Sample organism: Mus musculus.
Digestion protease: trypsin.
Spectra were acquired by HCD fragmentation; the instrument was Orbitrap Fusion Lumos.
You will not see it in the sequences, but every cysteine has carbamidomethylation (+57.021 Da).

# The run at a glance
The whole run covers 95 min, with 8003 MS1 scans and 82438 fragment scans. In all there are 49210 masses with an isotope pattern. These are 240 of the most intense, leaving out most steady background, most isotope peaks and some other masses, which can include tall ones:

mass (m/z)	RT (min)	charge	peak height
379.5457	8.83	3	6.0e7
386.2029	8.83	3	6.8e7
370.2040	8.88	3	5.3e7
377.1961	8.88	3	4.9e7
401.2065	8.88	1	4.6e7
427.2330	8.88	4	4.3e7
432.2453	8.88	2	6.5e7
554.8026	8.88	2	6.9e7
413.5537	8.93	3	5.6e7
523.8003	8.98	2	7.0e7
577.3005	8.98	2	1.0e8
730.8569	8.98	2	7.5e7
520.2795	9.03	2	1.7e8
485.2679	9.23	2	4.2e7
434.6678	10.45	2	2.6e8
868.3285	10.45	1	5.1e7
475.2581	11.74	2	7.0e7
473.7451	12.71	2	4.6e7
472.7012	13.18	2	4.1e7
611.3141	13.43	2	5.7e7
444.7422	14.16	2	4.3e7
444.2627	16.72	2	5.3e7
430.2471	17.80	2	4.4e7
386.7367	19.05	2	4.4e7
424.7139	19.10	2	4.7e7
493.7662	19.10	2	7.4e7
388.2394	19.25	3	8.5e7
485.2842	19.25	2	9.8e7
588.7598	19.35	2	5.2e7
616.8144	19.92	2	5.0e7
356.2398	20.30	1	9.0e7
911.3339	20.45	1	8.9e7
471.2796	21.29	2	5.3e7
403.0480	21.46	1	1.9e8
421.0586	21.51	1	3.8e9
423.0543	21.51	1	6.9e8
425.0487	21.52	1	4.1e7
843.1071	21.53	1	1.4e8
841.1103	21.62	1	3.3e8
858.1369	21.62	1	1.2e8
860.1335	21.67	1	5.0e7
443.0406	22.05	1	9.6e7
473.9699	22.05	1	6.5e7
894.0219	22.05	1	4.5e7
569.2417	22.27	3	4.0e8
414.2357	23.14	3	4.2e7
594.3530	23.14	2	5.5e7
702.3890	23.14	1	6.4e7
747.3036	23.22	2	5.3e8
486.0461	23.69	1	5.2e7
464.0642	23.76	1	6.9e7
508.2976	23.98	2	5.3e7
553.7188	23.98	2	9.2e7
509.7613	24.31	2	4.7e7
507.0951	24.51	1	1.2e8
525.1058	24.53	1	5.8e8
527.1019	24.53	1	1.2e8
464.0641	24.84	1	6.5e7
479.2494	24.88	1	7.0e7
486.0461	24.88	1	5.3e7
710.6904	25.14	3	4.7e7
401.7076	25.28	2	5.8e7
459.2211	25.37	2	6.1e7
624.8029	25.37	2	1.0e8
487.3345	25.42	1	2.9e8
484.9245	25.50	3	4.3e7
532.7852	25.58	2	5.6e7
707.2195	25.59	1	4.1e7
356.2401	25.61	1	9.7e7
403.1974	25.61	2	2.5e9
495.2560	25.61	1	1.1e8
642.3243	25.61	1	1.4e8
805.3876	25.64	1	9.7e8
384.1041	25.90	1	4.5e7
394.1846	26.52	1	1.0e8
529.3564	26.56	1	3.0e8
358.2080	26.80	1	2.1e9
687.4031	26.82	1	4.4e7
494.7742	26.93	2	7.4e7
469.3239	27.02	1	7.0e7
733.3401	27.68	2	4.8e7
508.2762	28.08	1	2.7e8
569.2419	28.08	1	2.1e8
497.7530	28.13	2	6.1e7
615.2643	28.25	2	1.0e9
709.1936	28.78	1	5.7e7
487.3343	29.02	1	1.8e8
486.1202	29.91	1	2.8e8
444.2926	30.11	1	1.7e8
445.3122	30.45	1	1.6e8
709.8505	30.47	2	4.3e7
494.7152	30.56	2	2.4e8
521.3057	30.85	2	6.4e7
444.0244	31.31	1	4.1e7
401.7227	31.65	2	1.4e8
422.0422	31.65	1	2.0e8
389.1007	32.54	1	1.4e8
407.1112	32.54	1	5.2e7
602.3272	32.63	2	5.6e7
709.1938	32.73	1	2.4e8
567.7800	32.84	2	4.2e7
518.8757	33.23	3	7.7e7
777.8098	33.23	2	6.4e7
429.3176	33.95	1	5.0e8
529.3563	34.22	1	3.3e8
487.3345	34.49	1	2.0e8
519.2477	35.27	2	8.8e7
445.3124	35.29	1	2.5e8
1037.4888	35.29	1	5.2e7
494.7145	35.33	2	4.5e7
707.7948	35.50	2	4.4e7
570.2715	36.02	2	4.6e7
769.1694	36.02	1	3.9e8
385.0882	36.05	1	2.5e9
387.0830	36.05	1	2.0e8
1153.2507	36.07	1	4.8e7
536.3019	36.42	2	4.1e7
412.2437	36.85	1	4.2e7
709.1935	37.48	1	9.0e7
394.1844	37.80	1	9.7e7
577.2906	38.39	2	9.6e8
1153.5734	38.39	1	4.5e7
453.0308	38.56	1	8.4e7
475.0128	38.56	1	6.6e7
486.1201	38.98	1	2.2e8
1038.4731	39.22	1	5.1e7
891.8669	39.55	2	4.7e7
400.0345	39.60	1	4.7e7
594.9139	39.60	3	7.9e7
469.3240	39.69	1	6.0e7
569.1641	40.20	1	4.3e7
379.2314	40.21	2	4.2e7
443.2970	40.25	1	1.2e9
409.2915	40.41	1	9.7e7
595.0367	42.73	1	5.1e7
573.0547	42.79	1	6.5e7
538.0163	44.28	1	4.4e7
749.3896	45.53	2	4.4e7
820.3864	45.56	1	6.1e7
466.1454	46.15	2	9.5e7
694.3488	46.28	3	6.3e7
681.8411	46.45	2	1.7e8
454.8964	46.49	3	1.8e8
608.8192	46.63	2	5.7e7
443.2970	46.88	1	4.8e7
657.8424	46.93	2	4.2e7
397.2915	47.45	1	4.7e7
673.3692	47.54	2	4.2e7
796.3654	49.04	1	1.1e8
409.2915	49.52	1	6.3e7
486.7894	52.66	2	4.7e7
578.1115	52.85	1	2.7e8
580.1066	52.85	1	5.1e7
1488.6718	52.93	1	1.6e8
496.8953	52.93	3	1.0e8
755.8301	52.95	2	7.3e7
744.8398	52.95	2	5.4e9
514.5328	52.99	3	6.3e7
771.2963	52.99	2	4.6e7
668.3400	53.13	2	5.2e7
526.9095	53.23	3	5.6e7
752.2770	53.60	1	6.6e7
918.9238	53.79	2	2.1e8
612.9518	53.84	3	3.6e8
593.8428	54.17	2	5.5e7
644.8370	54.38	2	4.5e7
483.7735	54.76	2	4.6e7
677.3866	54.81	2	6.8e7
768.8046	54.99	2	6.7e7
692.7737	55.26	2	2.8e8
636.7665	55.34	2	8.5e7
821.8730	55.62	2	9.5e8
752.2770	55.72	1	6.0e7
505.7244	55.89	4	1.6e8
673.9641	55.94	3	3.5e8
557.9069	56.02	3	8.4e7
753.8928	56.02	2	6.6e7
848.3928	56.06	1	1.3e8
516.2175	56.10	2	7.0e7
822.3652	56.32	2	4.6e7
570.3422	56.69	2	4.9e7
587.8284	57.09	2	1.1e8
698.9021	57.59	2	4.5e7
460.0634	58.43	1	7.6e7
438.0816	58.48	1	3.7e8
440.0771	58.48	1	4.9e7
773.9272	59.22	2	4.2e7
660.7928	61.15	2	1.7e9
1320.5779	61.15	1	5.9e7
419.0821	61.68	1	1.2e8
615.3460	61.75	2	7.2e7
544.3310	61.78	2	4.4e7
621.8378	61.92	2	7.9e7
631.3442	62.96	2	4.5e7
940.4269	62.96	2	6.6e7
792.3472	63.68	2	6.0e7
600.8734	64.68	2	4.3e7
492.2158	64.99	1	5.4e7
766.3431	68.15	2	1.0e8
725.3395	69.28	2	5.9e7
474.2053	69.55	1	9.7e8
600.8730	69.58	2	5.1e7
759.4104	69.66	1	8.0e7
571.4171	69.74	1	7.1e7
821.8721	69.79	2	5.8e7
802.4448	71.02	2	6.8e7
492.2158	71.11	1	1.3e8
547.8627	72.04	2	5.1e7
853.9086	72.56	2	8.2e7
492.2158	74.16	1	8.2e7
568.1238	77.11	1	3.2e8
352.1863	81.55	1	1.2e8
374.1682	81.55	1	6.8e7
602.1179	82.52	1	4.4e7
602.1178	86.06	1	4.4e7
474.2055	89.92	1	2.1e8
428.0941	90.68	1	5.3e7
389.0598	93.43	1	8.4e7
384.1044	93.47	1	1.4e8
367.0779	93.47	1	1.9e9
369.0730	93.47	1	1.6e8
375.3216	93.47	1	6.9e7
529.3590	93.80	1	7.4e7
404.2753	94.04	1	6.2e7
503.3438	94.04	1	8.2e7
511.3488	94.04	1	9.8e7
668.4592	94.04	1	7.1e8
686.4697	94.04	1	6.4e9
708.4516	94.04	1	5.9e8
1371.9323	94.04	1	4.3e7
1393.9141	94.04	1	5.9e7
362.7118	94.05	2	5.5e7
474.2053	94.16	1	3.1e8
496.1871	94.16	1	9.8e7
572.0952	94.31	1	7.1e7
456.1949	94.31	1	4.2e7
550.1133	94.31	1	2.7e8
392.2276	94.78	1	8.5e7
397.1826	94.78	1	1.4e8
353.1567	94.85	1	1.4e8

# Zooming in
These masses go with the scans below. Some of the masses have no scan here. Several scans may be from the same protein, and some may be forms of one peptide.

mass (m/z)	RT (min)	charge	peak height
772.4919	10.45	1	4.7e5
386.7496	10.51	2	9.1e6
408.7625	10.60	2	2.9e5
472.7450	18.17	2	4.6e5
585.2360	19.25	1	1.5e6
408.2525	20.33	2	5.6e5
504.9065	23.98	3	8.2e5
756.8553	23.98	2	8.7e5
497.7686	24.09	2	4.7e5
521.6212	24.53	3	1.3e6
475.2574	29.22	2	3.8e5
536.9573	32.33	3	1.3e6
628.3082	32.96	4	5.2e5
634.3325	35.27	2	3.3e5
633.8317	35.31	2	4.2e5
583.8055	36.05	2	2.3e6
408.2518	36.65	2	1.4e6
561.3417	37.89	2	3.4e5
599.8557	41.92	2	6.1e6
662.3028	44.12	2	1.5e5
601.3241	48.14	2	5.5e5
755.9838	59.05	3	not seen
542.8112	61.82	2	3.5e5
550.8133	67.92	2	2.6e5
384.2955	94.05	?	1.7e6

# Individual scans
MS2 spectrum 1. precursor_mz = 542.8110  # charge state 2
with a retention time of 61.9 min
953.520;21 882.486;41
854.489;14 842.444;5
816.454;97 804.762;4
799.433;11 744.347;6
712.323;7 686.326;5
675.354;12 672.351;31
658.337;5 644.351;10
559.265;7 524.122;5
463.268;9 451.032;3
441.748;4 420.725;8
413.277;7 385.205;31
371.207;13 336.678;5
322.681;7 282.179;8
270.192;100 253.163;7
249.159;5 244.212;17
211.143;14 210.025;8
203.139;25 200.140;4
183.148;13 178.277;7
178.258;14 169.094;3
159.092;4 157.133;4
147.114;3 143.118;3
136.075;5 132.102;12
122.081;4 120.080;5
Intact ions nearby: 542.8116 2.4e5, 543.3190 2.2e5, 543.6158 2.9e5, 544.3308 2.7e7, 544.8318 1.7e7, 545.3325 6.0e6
Fragment annotation:
* 132.102 = y1
* 183.148 = internal-LP-28
* 203.139 = y2
* 211.143 = internal-LP
* 253.163 = b2-17
* 270.192 = b2
* 282.179 = internal-PLA
* 336.678 = b5^2
* 385.205 = b6^2
* 413.277 = y4
* 441.748 = b7^2
* 559.265 = b4
* 644.351 = a5
* 672.351 = b5
* 854.489 = a7
* 882.486 = b7
* 953.520 = b8
Possible identities:
* LRECLPLAI (firm, 99%)
Source protein: a variant or close relative of Small ribosomal subunit protein eS4 (Rps4x, P62702)

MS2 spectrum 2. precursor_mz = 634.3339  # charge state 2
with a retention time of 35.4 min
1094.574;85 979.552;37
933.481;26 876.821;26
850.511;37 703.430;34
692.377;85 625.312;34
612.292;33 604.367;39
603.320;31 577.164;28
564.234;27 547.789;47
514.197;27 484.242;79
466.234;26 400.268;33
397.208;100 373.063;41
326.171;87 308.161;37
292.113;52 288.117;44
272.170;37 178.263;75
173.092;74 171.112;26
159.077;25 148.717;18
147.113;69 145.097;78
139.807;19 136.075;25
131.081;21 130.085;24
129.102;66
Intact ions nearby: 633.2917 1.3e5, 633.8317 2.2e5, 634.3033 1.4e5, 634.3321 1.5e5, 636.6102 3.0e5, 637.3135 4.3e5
Fragment annotation:
* 129.102 = y1-18
* 130.085 = y1-17
* 145.097 = a2
* 147.113 = y1
* 173.092 = b2
* 288.117 = b3
* 547.789 = y9^2
* 564.234 = b5
* 604.367 = y5
* 625.312 = prec-17^2
* 703.430 = y6
* 850.511 = y7
* 979.552 = y8
* 1094.574 = y9
Possible identities:
* TADEFVKESLK at M+1 (firm, 99%)
Source protein: 17-beta-hydroxysteroid dehydrogenase type 3 (Hsd17b3, P70385)

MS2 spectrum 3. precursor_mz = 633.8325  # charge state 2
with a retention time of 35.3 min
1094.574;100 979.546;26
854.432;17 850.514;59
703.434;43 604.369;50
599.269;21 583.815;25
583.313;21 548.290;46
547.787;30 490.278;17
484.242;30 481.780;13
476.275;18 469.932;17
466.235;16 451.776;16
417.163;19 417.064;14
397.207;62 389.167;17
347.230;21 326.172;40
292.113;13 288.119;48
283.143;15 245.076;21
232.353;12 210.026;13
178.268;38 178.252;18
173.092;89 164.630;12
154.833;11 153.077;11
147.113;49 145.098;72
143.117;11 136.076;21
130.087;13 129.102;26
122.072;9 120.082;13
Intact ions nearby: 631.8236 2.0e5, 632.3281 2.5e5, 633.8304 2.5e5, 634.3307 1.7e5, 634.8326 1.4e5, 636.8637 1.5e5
Fragment annotation:
* 120.082 = immonium F
* 129.102 = y1-18
* 130.087 = y1-17
* 145.098 = a2
* 147.113 = y1
* 173.092 = b2
* 245.076 = internal-DE
* 288.119 = b3
* 347.230 = y3
* 389.167 = a4
* 417.163 = b4
* 476.275 = y4
* 490.278 = y8^2
* 547.787 = y9^2
* 583.313 = y10^2
* 583.815 = y10^2 M+1
* 604.369 = y5
* 703.434 = y6
* 850.514 = y7
* 979.546 = y8
* 1094.574 = y9
Possible identities:
* TADEFVKESLK (firm, 99%)
Source protein: 17-beta-hydroxysteroid dehydrogenase type 3 (Hsd17b3, P70385)

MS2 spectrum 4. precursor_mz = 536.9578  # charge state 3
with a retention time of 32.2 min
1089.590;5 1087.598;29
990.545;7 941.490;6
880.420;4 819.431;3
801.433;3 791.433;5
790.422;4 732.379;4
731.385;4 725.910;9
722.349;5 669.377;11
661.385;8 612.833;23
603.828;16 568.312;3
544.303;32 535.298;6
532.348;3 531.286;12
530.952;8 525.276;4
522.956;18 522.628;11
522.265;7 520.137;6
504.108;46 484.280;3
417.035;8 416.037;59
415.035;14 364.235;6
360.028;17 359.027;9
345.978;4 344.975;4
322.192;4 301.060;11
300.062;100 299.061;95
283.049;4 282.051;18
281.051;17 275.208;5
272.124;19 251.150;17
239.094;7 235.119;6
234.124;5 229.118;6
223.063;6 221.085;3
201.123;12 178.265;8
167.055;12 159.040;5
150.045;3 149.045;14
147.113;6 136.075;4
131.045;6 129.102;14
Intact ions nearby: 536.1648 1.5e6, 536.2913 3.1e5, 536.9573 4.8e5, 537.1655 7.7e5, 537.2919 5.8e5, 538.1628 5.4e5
Fragment annotation:
* 129.102 = y1-18
* 131.045 = a1
* 147.113 = y1
* 159.040 = b1
* 272.124 = b2
* 275.208 = y2
* 322.192 = y5-18^2
* 364.235 = internal-LLH
* 484.280 = y12^3
* 522.265 = b4
* 530.952 = prec-18^3
* 531.286 = prec-17^3
* 532.348 = y4
* 535.298 = y9-18^2
* 544.303 = y9^2
* 603.828 = y10-18^2
* 612.833 = y10^2
* 661.385 = y5
* 669.377 = y11^2
* 725.910 = y12^2
* 790.422 = y6
* 801.433 = b7-18
* 819.431 = b7
* 990.545 = y8
* 1087.598 = y9
Possible identities:
* [Carbamyl]-DLLHPSLEEEKKK (fair, 80%)
Source protein: Small ribosomal subunit protein eS27-like (Rps27l, Q6ZWY3), if the peptide is right

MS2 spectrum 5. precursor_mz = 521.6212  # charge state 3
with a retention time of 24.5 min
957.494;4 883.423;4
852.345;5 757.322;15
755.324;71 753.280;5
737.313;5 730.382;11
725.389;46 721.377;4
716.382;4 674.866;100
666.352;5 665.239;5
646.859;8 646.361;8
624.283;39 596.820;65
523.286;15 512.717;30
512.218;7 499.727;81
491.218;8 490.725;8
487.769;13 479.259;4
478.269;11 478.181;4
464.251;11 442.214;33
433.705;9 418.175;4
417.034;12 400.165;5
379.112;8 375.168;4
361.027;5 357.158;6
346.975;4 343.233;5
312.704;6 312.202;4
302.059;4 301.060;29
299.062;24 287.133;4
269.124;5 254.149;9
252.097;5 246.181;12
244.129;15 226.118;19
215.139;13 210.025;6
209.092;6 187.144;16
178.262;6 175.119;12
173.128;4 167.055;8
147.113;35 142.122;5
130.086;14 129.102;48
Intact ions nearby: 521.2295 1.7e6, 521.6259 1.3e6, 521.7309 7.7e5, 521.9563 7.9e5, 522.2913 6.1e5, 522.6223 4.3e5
Fragment annotation:
* 175.119 = y1
* 187.144 = a2
* 215.139 = b2
* 226.118 = internal-AGP
* 254.149 = b3-18
* 479.259 = y9-17^2
* 487.769 = y9^2
* 523.286 = y10^2
* 596.820 = y11^2
* 666.352 = y13-17^2
* 674.866 = y13^2
* 716.382 = y14-18^2
* 721.377 = y7
* 725.389 = y14^2
* 957.494 = y9-17
Possible identities:
* LTGVFAPRPSAGPHR (firm, 99%)
Source protein: a variant or close relative of Small ribosomal subunit protein eS4 (Rps4x, P62702)

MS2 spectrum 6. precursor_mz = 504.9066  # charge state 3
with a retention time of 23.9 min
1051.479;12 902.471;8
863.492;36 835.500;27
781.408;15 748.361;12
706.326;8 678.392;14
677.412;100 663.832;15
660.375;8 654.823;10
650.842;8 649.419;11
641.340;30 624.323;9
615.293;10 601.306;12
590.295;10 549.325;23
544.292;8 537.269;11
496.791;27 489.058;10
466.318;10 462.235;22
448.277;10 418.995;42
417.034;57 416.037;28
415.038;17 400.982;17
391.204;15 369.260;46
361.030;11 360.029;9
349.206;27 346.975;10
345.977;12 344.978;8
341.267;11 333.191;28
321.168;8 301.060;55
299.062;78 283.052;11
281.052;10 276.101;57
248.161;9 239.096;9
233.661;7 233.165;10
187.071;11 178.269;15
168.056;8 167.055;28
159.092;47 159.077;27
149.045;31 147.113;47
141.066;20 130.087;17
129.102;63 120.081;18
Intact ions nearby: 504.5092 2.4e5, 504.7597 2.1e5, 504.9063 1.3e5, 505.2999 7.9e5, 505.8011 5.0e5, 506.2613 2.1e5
Fragment annotation:
* 120.081 = immonium F
* 129.102 = y1-18
* 130.087 = y1-17
* 147.113 = y1
* 159.077 = a2
* 187.071 = b2
* 248.161 = y2
* 349.206 = y3
* 448.277 = y4
* 462.235 = b4
* 549.325 = y5
* 590.295 = y10^2
* 654.823 = y11-18^2
* 663.832 = y11^2
* 1051.479 = y9
Possible identities:
* GEFKDEEETVTTK (firm, 99%)
Source protein: Clathrin interactor 1 (Clint1, Q99KN9)
Further peaks fit a co-eluting peptide: RVLPPNWK (2+), giving y2 333.191, b3 369.260, y4 544.292, y5 641.340, b6 677.412, b7 863.492

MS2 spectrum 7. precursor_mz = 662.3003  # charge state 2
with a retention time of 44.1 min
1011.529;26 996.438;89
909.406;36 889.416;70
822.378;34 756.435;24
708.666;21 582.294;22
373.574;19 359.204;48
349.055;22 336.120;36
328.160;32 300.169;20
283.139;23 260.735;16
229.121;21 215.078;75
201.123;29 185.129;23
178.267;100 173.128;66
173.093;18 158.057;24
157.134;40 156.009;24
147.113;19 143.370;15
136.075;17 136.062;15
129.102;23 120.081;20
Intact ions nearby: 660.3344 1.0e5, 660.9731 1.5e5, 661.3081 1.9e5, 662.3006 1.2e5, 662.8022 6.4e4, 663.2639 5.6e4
Fragment annotation:
* 136.075 = immonium Y
* 158.057 = b2
* 215.078 = b3
* 300.169 = a4
* 328.160 = b4
* 359.204 = y3
* 822.378 = y7
* 909.406 = y8
* 996.438 = y9
Possible identities:
* [Carbamyl]-GGGISSYANDPSR (good, 85%)
Source protein: Ectonucleoside triphosphate diphosphohydrolase 2 (Entpd2, O55026)

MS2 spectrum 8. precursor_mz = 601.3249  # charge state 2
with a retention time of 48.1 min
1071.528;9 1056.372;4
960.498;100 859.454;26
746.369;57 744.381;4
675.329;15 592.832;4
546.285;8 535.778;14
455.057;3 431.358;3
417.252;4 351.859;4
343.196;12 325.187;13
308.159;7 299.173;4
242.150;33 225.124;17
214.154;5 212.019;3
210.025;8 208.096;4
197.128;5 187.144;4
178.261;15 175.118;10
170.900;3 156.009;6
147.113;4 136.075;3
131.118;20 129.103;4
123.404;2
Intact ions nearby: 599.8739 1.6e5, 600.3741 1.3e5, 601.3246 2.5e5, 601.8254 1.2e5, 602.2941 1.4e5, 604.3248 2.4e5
Fragment annotation:
* 175.118 = y1
* 214.154 = a2
* 225.124 = b2-17
* 242.150 = b2
* 325.187 = b3-18
* 343.196 = b3
* 417.252 = y3
* 535.778 = y9-18^2
* 546.285 = y4
* 675.329 = y5
* 746.369 = y6
* 859.454 = y7
* 960.498 = y8
* 1071.528 = y9-17
Possible identities:
* LQTIAEEIER (firm, 99%)
Source protein: 17-beta-hydroxysteroid dehydrogenase type 3 (Hsd17b3, P70385)

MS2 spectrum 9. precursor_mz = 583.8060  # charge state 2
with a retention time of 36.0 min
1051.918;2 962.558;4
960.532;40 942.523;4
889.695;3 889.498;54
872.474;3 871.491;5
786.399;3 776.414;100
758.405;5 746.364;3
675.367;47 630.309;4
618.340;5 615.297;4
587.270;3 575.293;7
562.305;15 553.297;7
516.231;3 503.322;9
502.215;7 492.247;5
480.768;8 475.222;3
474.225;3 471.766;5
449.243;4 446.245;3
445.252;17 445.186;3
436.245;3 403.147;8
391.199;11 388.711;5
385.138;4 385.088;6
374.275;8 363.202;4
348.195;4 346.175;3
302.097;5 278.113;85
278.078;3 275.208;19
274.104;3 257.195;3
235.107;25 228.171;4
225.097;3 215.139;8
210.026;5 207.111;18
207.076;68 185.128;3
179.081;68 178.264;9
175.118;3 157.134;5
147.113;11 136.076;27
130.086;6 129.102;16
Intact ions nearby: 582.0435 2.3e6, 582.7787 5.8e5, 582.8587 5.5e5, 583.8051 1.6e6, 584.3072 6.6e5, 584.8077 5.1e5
Fragment annotation:
* 129.102 = y1-18
* 130.086 = y1-17
* 136.076 = immonium Y
* 147.113 = y1
* 157.134 = internal-AL-28
* 179.081 = a1
* 185.128 = internal-AL
* 207.076 = b1
* 215.139 = internal-LT
* 228.171 = internal-VK
* 257.195 = y2-18
* 274.104 = internal-TGD
* 275.208 = y2
* 278.113 = b2
* 302.097 = internal-GDE
* 363.202 = a3
* 374.275 = y3
* 388.711 = y7^2
* 391.199 = b3
* 403.147 = internal-TGDE
* 436.245 = y8-18^2
* 445.252 = y8^2
* 471.766 = y9-18^2
* 480.768 = y9^2
* 492.247 = b4
* 503.322 = y4
* 575.293 = prec-17^2
* 618.340 = y5
* 675.367 = y6
* 758.405 = y7-18
* 776.414 = y7
* 871.491 = y8-18
* 872.474 = y8-17
* 889.498 = y8
* 942.523 = y9-18
* 960.532 = y9
Possible identities:
* [Carbamyl]-YALTGDEVKK (good, 85%)
Source protein: Small ribosomal subunit protein eS4 (Rps4x, P62702)

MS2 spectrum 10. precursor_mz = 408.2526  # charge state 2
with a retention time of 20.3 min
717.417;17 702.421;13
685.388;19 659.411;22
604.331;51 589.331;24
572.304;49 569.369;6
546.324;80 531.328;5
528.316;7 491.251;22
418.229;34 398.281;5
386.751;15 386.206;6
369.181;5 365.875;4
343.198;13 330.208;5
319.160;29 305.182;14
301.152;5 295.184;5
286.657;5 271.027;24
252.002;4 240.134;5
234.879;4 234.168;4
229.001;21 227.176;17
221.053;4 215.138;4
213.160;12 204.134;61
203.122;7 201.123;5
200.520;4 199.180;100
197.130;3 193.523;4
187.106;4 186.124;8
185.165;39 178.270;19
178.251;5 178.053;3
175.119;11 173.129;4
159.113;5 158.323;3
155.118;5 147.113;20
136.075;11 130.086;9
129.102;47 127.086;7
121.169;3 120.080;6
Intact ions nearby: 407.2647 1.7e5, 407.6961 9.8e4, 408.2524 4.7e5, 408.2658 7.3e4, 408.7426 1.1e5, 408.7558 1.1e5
Fragment annotation:
* 129.102 = a1
* 130.086 = y1-17
* 147.113 = y1
* 186.124 = y2-18
* 187.106 = y2-17
* 204.134 = y2
* 301.152 = y3-18
* 319.160 = y3
* 330.208 = y6^2
* 343.198 = internal-KVD
* 418.229 = y4
* 528.316 = y5-18
* 546.324 = y5
* 659.411 = y6
Possible identities:
* [Carbamyl]-LIKVDGK (tentative, 60%)
* LIK[Carbamyl]VDGK (speculative, 30%)
Same sequence; the site is what is uncertain.
Source protein: a variant or close relative of Small ribosomal subunit protein eS4 (Rps4x, P62702)

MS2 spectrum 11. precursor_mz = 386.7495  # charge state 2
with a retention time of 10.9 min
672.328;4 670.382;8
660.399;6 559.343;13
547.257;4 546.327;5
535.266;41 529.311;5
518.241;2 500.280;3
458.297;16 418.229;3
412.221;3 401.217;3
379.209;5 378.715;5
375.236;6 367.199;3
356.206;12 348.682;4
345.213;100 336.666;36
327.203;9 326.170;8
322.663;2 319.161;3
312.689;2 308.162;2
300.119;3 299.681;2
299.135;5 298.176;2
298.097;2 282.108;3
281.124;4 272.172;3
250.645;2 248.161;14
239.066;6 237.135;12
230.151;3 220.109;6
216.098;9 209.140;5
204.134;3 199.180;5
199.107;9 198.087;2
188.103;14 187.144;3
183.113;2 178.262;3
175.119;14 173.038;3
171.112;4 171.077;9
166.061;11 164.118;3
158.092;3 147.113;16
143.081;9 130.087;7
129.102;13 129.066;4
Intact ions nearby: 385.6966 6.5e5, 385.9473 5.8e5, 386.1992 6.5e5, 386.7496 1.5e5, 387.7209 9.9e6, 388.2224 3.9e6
Fragment annotation:
* 129.102 = y1-18
* 130.087 = y1-17
* 147.113 = y1
* 199.180 = a2
* 204.134 = y2
* 319.161 = y3
* 418.229 = y4
* 546.327 = y5
Possible identities:
* LIKVDGK (good, 90%)
Source protein: a variant or close relative of Small ribosomal subunit protein eS4 (Rps4x, P62702)

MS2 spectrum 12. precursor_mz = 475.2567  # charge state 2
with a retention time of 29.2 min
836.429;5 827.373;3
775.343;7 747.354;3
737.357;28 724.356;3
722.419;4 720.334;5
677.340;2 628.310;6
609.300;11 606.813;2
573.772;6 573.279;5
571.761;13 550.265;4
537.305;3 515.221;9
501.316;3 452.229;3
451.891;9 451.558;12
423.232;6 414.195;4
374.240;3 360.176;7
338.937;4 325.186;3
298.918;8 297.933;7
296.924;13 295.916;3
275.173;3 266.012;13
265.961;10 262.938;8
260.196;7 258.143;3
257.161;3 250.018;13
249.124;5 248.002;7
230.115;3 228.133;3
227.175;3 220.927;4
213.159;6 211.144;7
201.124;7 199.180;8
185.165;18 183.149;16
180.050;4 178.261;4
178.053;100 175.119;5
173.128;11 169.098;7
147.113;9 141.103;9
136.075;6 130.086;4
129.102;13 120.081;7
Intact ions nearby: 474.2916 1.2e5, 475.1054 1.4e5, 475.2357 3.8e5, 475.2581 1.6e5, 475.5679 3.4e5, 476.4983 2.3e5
Fragment annotation:
* 120.081 = immonium F
* 175.119 = y1
* 185.165 = a2
* 213.159 = b2
* 360.176 = y6-18^2
* 423.232 = y3
* 609.300 = y5
* 720.334 = y6-17
* 737.357 = y6
* 836.429 = y7
Possible identities:
* IVQADFTR (firm, 99%)
Source protein: 17-beta-hydroxysteroid dehydrogenase type 3 (Hsd17b3, P70385)

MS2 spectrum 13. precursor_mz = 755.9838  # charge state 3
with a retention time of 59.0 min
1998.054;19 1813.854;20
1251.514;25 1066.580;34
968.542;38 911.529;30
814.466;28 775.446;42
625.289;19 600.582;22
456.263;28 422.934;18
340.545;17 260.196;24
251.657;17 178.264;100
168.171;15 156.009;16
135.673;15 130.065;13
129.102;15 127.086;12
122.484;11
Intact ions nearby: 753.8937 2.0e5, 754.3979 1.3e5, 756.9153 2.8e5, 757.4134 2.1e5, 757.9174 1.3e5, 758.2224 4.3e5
Fragment annotation:
* 129.102 = y1-18
* 260.196 = y2
* 456.263 = y8^2
* 814.466 = y7
* 968.542 = y9
Possible identities:
* CCQWDSCNGEGPPTDQLLK at M+1 (tentative, 60%)
Source protein: Lymphocyte antigen 6K (Ly6k, Q9CWP4), if the peptide is right

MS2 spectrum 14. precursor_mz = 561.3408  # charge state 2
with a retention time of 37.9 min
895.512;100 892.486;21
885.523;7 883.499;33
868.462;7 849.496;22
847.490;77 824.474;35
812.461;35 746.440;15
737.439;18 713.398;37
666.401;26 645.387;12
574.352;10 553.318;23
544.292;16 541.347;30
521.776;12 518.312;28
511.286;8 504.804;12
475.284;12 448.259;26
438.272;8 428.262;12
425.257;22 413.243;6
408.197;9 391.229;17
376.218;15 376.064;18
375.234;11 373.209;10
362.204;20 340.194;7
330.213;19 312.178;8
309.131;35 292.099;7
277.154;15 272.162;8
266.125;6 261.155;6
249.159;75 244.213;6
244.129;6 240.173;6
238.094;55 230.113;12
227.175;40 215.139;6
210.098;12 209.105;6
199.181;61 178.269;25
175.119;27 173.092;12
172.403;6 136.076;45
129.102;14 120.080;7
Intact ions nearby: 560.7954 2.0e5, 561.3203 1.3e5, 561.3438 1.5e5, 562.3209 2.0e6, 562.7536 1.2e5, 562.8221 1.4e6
Fragment annotation:
* 175.119 = y1
* 199.181 = a2
* 227.175 = b2
* 230.113 = internal-ASA
* 272.162 = internal-LAS
* 312.178 = y2
* 425.257 = y3
* 438.272 = b5-18
* 448.259 = y8^2
* 504.804 = y9^2
* 553.318 = y4
* 666.401 = y5
* 737.439 = y6
* 824.474 = y7
* 895.512 = y8
Possible identities:
* LLASALQIHR (firm, 99%)
Source protein: Ectonucleoside triphosphate diphosphohydrolase 2 (Entpd2, O55026)
Further peaks fit a co-eluting peptide: YLTTAVITNK (2+), giving y2 261.155, b2 277.154, y3 362.204, y5 574.352, y7 746.440, y8 847.490

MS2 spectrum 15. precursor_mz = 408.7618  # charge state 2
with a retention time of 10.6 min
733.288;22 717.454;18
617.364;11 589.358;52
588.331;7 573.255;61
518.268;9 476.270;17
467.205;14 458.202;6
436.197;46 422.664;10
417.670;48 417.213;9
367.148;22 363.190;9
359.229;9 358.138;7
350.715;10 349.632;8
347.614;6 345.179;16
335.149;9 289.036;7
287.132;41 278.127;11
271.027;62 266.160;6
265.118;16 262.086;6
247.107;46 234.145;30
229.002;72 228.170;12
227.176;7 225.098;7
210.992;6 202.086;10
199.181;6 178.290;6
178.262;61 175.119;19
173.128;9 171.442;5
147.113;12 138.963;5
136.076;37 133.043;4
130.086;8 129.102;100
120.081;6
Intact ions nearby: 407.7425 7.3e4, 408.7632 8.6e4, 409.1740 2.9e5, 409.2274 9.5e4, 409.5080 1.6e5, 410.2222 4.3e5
Fragment annotation:
* 129.102 = y1-18
* 130.086 = y1-17
* 147.113 = y1
* 228.170 = b2
* 234.145 = y2
* 345.179 = y3-18
* 350.715 = y6-17^2
* 359.229 = y6^2
* 363.190 = y3
* 476.270 = y4
* 589.358 = y5
* 717.454 = y6
Possible identities:
* VKLIESK (good, 95%)
Source protein: Thioredoxin (Txn, P10639) (or a close relative)

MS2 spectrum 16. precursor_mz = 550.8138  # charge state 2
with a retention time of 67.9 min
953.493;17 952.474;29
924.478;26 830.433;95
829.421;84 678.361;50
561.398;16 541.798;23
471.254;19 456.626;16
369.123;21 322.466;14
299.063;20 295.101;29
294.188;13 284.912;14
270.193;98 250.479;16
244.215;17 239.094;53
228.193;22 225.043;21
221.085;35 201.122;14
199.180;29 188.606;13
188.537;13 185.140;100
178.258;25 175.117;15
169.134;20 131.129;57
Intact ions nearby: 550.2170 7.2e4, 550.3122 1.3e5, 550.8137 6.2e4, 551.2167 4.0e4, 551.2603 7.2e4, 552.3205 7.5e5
Fragment annotation: none made
Possible identities: unknown

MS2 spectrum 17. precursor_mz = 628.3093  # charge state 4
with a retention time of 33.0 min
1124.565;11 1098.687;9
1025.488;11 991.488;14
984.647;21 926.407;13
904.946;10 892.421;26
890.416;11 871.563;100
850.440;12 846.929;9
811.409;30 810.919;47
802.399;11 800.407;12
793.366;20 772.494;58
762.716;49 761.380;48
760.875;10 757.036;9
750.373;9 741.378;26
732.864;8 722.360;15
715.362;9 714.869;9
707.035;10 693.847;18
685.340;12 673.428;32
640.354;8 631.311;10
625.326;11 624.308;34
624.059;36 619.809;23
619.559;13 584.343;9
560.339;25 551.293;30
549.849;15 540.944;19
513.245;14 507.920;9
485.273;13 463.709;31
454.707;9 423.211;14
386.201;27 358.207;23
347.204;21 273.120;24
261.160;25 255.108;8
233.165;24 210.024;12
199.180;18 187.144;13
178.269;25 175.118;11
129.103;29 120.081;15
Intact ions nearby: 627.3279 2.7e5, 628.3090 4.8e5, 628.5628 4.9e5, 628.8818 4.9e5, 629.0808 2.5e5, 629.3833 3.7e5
Fragment annotation:
* 120.081 = immonium F
* 175.118 = y1
* 347.204 = y3
* 423.211 = b3
* 454.707 = b8-18^2
* 463.709 = b8^2
* 513.245 = b9^2
* 551.293 = y5
* 624.059 = prec-17^4
* 624.308 = prec-17^4 M+1
* 625.326 = y12^2
* 631.311 = b11^2
* 685.340 = y13-17^2
* 693.847 = y13^2
* 722.360 = y7
* 793.366 = b7-18
* 802.399 = b14^2
* 850.440 = y16^2
* 890.416 = y9-17
* 926.407 = b8
* 1025.488 = b9
* 1124.565 = b10
Possible identities:
* ERHPGSFDVVHVKDANGNGFATR (firm, 99%)
Source protein: a variant or close relative of Small ribosomal subunit protein eS4 (Rps4x, P62702)

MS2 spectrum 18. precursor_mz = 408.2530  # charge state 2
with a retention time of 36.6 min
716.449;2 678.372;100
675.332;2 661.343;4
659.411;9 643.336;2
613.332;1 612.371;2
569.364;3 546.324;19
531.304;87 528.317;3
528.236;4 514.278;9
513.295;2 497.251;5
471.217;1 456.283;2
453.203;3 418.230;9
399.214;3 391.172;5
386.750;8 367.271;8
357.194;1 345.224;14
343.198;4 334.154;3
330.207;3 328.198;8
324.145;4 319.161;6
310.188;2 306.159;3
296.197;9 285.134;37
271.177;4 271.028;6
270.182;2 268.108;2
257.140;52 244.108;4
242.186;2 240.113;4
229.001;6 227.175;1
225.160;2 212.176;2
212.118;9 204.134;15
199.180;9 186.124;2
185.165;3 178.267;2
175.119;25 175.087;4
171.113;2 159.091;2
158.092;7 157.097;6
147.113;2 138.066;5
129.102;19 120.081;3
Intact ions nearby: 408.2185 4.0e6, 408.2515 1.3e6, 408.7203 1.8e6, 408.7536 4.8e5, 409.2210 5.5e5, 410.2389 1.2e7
Compared with scan 11, the neutral mass is about 43.01 Da heavier. Shared peaks include that scan's y1, y2, y3, y4 and y5.
Fragment annotation:
* 129.102 = a1
* 147.113 = y1
* 157.097 = b1
* 186.124 = y2-18
* 204.134 = y2
* 242.186 = a2
* 270.182 = b2
* 319.161 = y3
* 330.207 = y6^2
* 418.230 = y4
* 528.317 = y5-18
* 546.324 = y5
* 612.371 = b5
* 659.411 = y6
Possible identities:
* [Carbamyl]-LIKVDGK (good, 85%)
Source protein: a variant or close relative of Small ribosomal subunit protein eS4 (Rps4x, P62702)

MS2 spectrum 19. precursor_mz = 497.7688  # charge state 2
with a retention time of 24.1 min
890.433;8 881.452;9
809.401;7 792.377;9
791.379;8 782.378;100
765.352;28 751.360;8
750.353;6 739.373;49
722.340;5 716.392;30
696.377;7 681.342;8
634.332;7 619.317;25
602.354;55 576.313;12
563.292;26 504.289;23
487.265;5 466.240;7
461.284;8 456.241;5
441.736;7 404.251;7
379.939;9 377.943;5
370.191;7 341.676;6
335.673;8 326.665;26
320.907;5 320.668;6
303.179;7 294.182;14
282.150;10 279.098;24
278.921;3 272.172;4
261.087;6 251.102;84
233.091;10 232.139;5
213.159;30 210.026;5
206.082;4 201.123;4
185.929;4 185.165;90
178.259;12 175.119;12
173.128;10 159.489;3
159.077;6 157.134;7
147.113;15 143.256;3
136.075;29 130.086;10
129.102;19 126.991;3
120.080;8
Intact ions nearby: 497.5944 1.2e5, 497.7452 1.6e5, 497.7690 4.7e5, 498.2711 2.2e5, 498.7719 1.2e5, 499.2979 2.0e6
Fragment annotation:
* 136.075 = immonium Y
* 175.119 = y1
* 185.165 = a2
* 213.159 = b2
* 232.139 = y2
* 487.265 = y4-17
* 504.289 = y4
* 619.317 = y5
* 765.352 = y6-17
* 782.378 = y6
* 881.452 = y7
Possible identities:
* LVYDTK[Carbamyl]GR (good, 90%)
Source protein: a variant or close relative of Small ribosomal subunit protein eS4 (Rps4x, P62702)

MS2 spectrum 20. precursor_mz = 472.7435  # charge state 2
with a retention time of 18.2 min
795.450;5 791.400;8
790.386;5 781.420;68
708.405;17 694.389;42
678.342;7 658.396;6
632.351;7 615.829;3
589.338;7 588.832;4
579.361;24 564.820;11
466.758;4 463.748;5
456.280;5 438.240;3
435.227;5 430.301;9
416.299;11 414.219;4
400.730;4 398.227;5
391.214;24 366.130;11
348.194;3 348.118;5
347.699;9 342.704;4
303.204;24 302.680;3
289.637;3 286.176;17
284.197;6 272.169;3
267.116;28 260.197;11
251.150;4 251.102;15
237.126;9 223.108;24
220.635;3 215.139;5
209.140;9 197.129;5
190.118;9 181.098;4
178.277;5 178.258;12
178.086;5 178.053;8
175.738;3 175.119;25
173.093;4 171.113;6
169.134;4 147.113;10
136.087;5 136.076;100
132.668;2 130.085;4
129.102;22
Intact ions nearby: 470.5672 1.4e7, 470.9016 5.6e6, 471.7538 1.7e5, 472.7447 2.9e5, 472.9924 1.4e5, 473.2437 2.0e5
Fragment annotation:
* 136.076 = immonium Y
* 175.119 = y1
* 223.108 = a2
* 251.102 = b2
* 347.699 = y5^2
* 348.118 = b3-18
* 366.130 = b3
* 391.214 = y6^2
* 416.299 = y3
* 579.361 = y4
* 694.389 = y5
* 781.420 = y6
Possible identities:
* YSDYLKR (firm, 98%)
Source protein: 17-beta-hydroxysteroid dehydrogenase type 3 (Hsd17b3, P70385)

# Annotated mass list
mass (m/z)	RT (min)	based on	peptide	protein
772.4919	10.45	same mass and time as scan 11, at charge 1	LIKVDGK	a variant or close relative of Rps4x
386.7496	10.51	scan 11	LIKVDGK	a variant or close relative of Rps4x
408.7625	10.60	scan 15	VKLIESK	Txn (or a close relative)
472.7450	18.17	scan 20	YSDYLKR	Hsd17b3
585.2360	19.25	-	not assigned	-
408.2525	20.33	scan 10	[Carbamyl]-LIKVDGK (site uncertain)	a variant or close relative of Rps4x
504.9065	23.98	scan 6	GEFKDEEETVTTK	Clint1
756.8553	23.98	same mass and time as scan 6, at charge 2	GEFKDEEETVTTK	Clint1
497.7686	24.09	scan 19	LVYDTK[Carbamyl]GR	a variant or close relative of Rps4x
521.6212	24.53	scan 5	LTGVFAPRPSAGPHR	a variant or close relative of Rps4x
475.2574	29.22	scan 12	IVQADFTR	Hsd17b3
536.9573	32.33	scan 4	[Carbamyl]-DLLHPSLEEEKKK (uncertain)	Rps27l, if the peptide is right
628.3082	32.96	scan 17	ERHPGSFDVVHVKDANGNGFATR	a variant or close relative of Rps4x
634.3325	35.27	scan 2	TADEFVKESLK at M+1	Hsd17b3
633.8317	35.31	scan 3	TADEFVKESLK	Hsd17b3
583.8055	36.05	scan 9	[Carbamyl]-YALTGDEVKK	Rps4x
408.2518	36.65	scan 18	[Carbamyl]-LIKVDGK	a variant or close relative of Rps4x
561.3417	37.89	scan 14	LLASALQIHR	Entpd2
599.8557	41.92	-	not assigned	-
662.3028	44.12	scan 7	[Carbamyl]-GGGISSYANDPSR	Entpd2
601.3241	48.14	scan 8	LQTIAEEIER	Hsd17b3
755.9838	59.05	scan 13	CCQWDSCNGEGPPTDQLLK at M+1 (uncertain)	Ly6k, if the peptide is right
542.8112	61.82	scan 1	LRECLPLAI	a variant or close relative of Rps4x
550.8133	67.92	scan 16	not assigned	-
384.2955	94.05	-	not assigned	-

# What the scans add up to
- Scans 1, 5, 9, 10, 11, 17, 18 and 19: 6 peptides of Small ribosomal subunit protein eS4 (Rps4x, P62702) or of its close relatives.
- Scans 2, 3, 8, 12 and 20: 4 peptides of 17-beta-hydroxysteroid dehydrogenase type 3 (Hsd17b3, P70385). These scans cover residues 81-90, 98-105, 242-252 and 294-300 of its 305 residues.
- Scans 7 and 14: 2 peptides of Ectonucleoside triphosphate diphosphohydrolase 2 (Entpd2, O55026). These scans cover residues 79-91 and 252-261 of its 495 residues.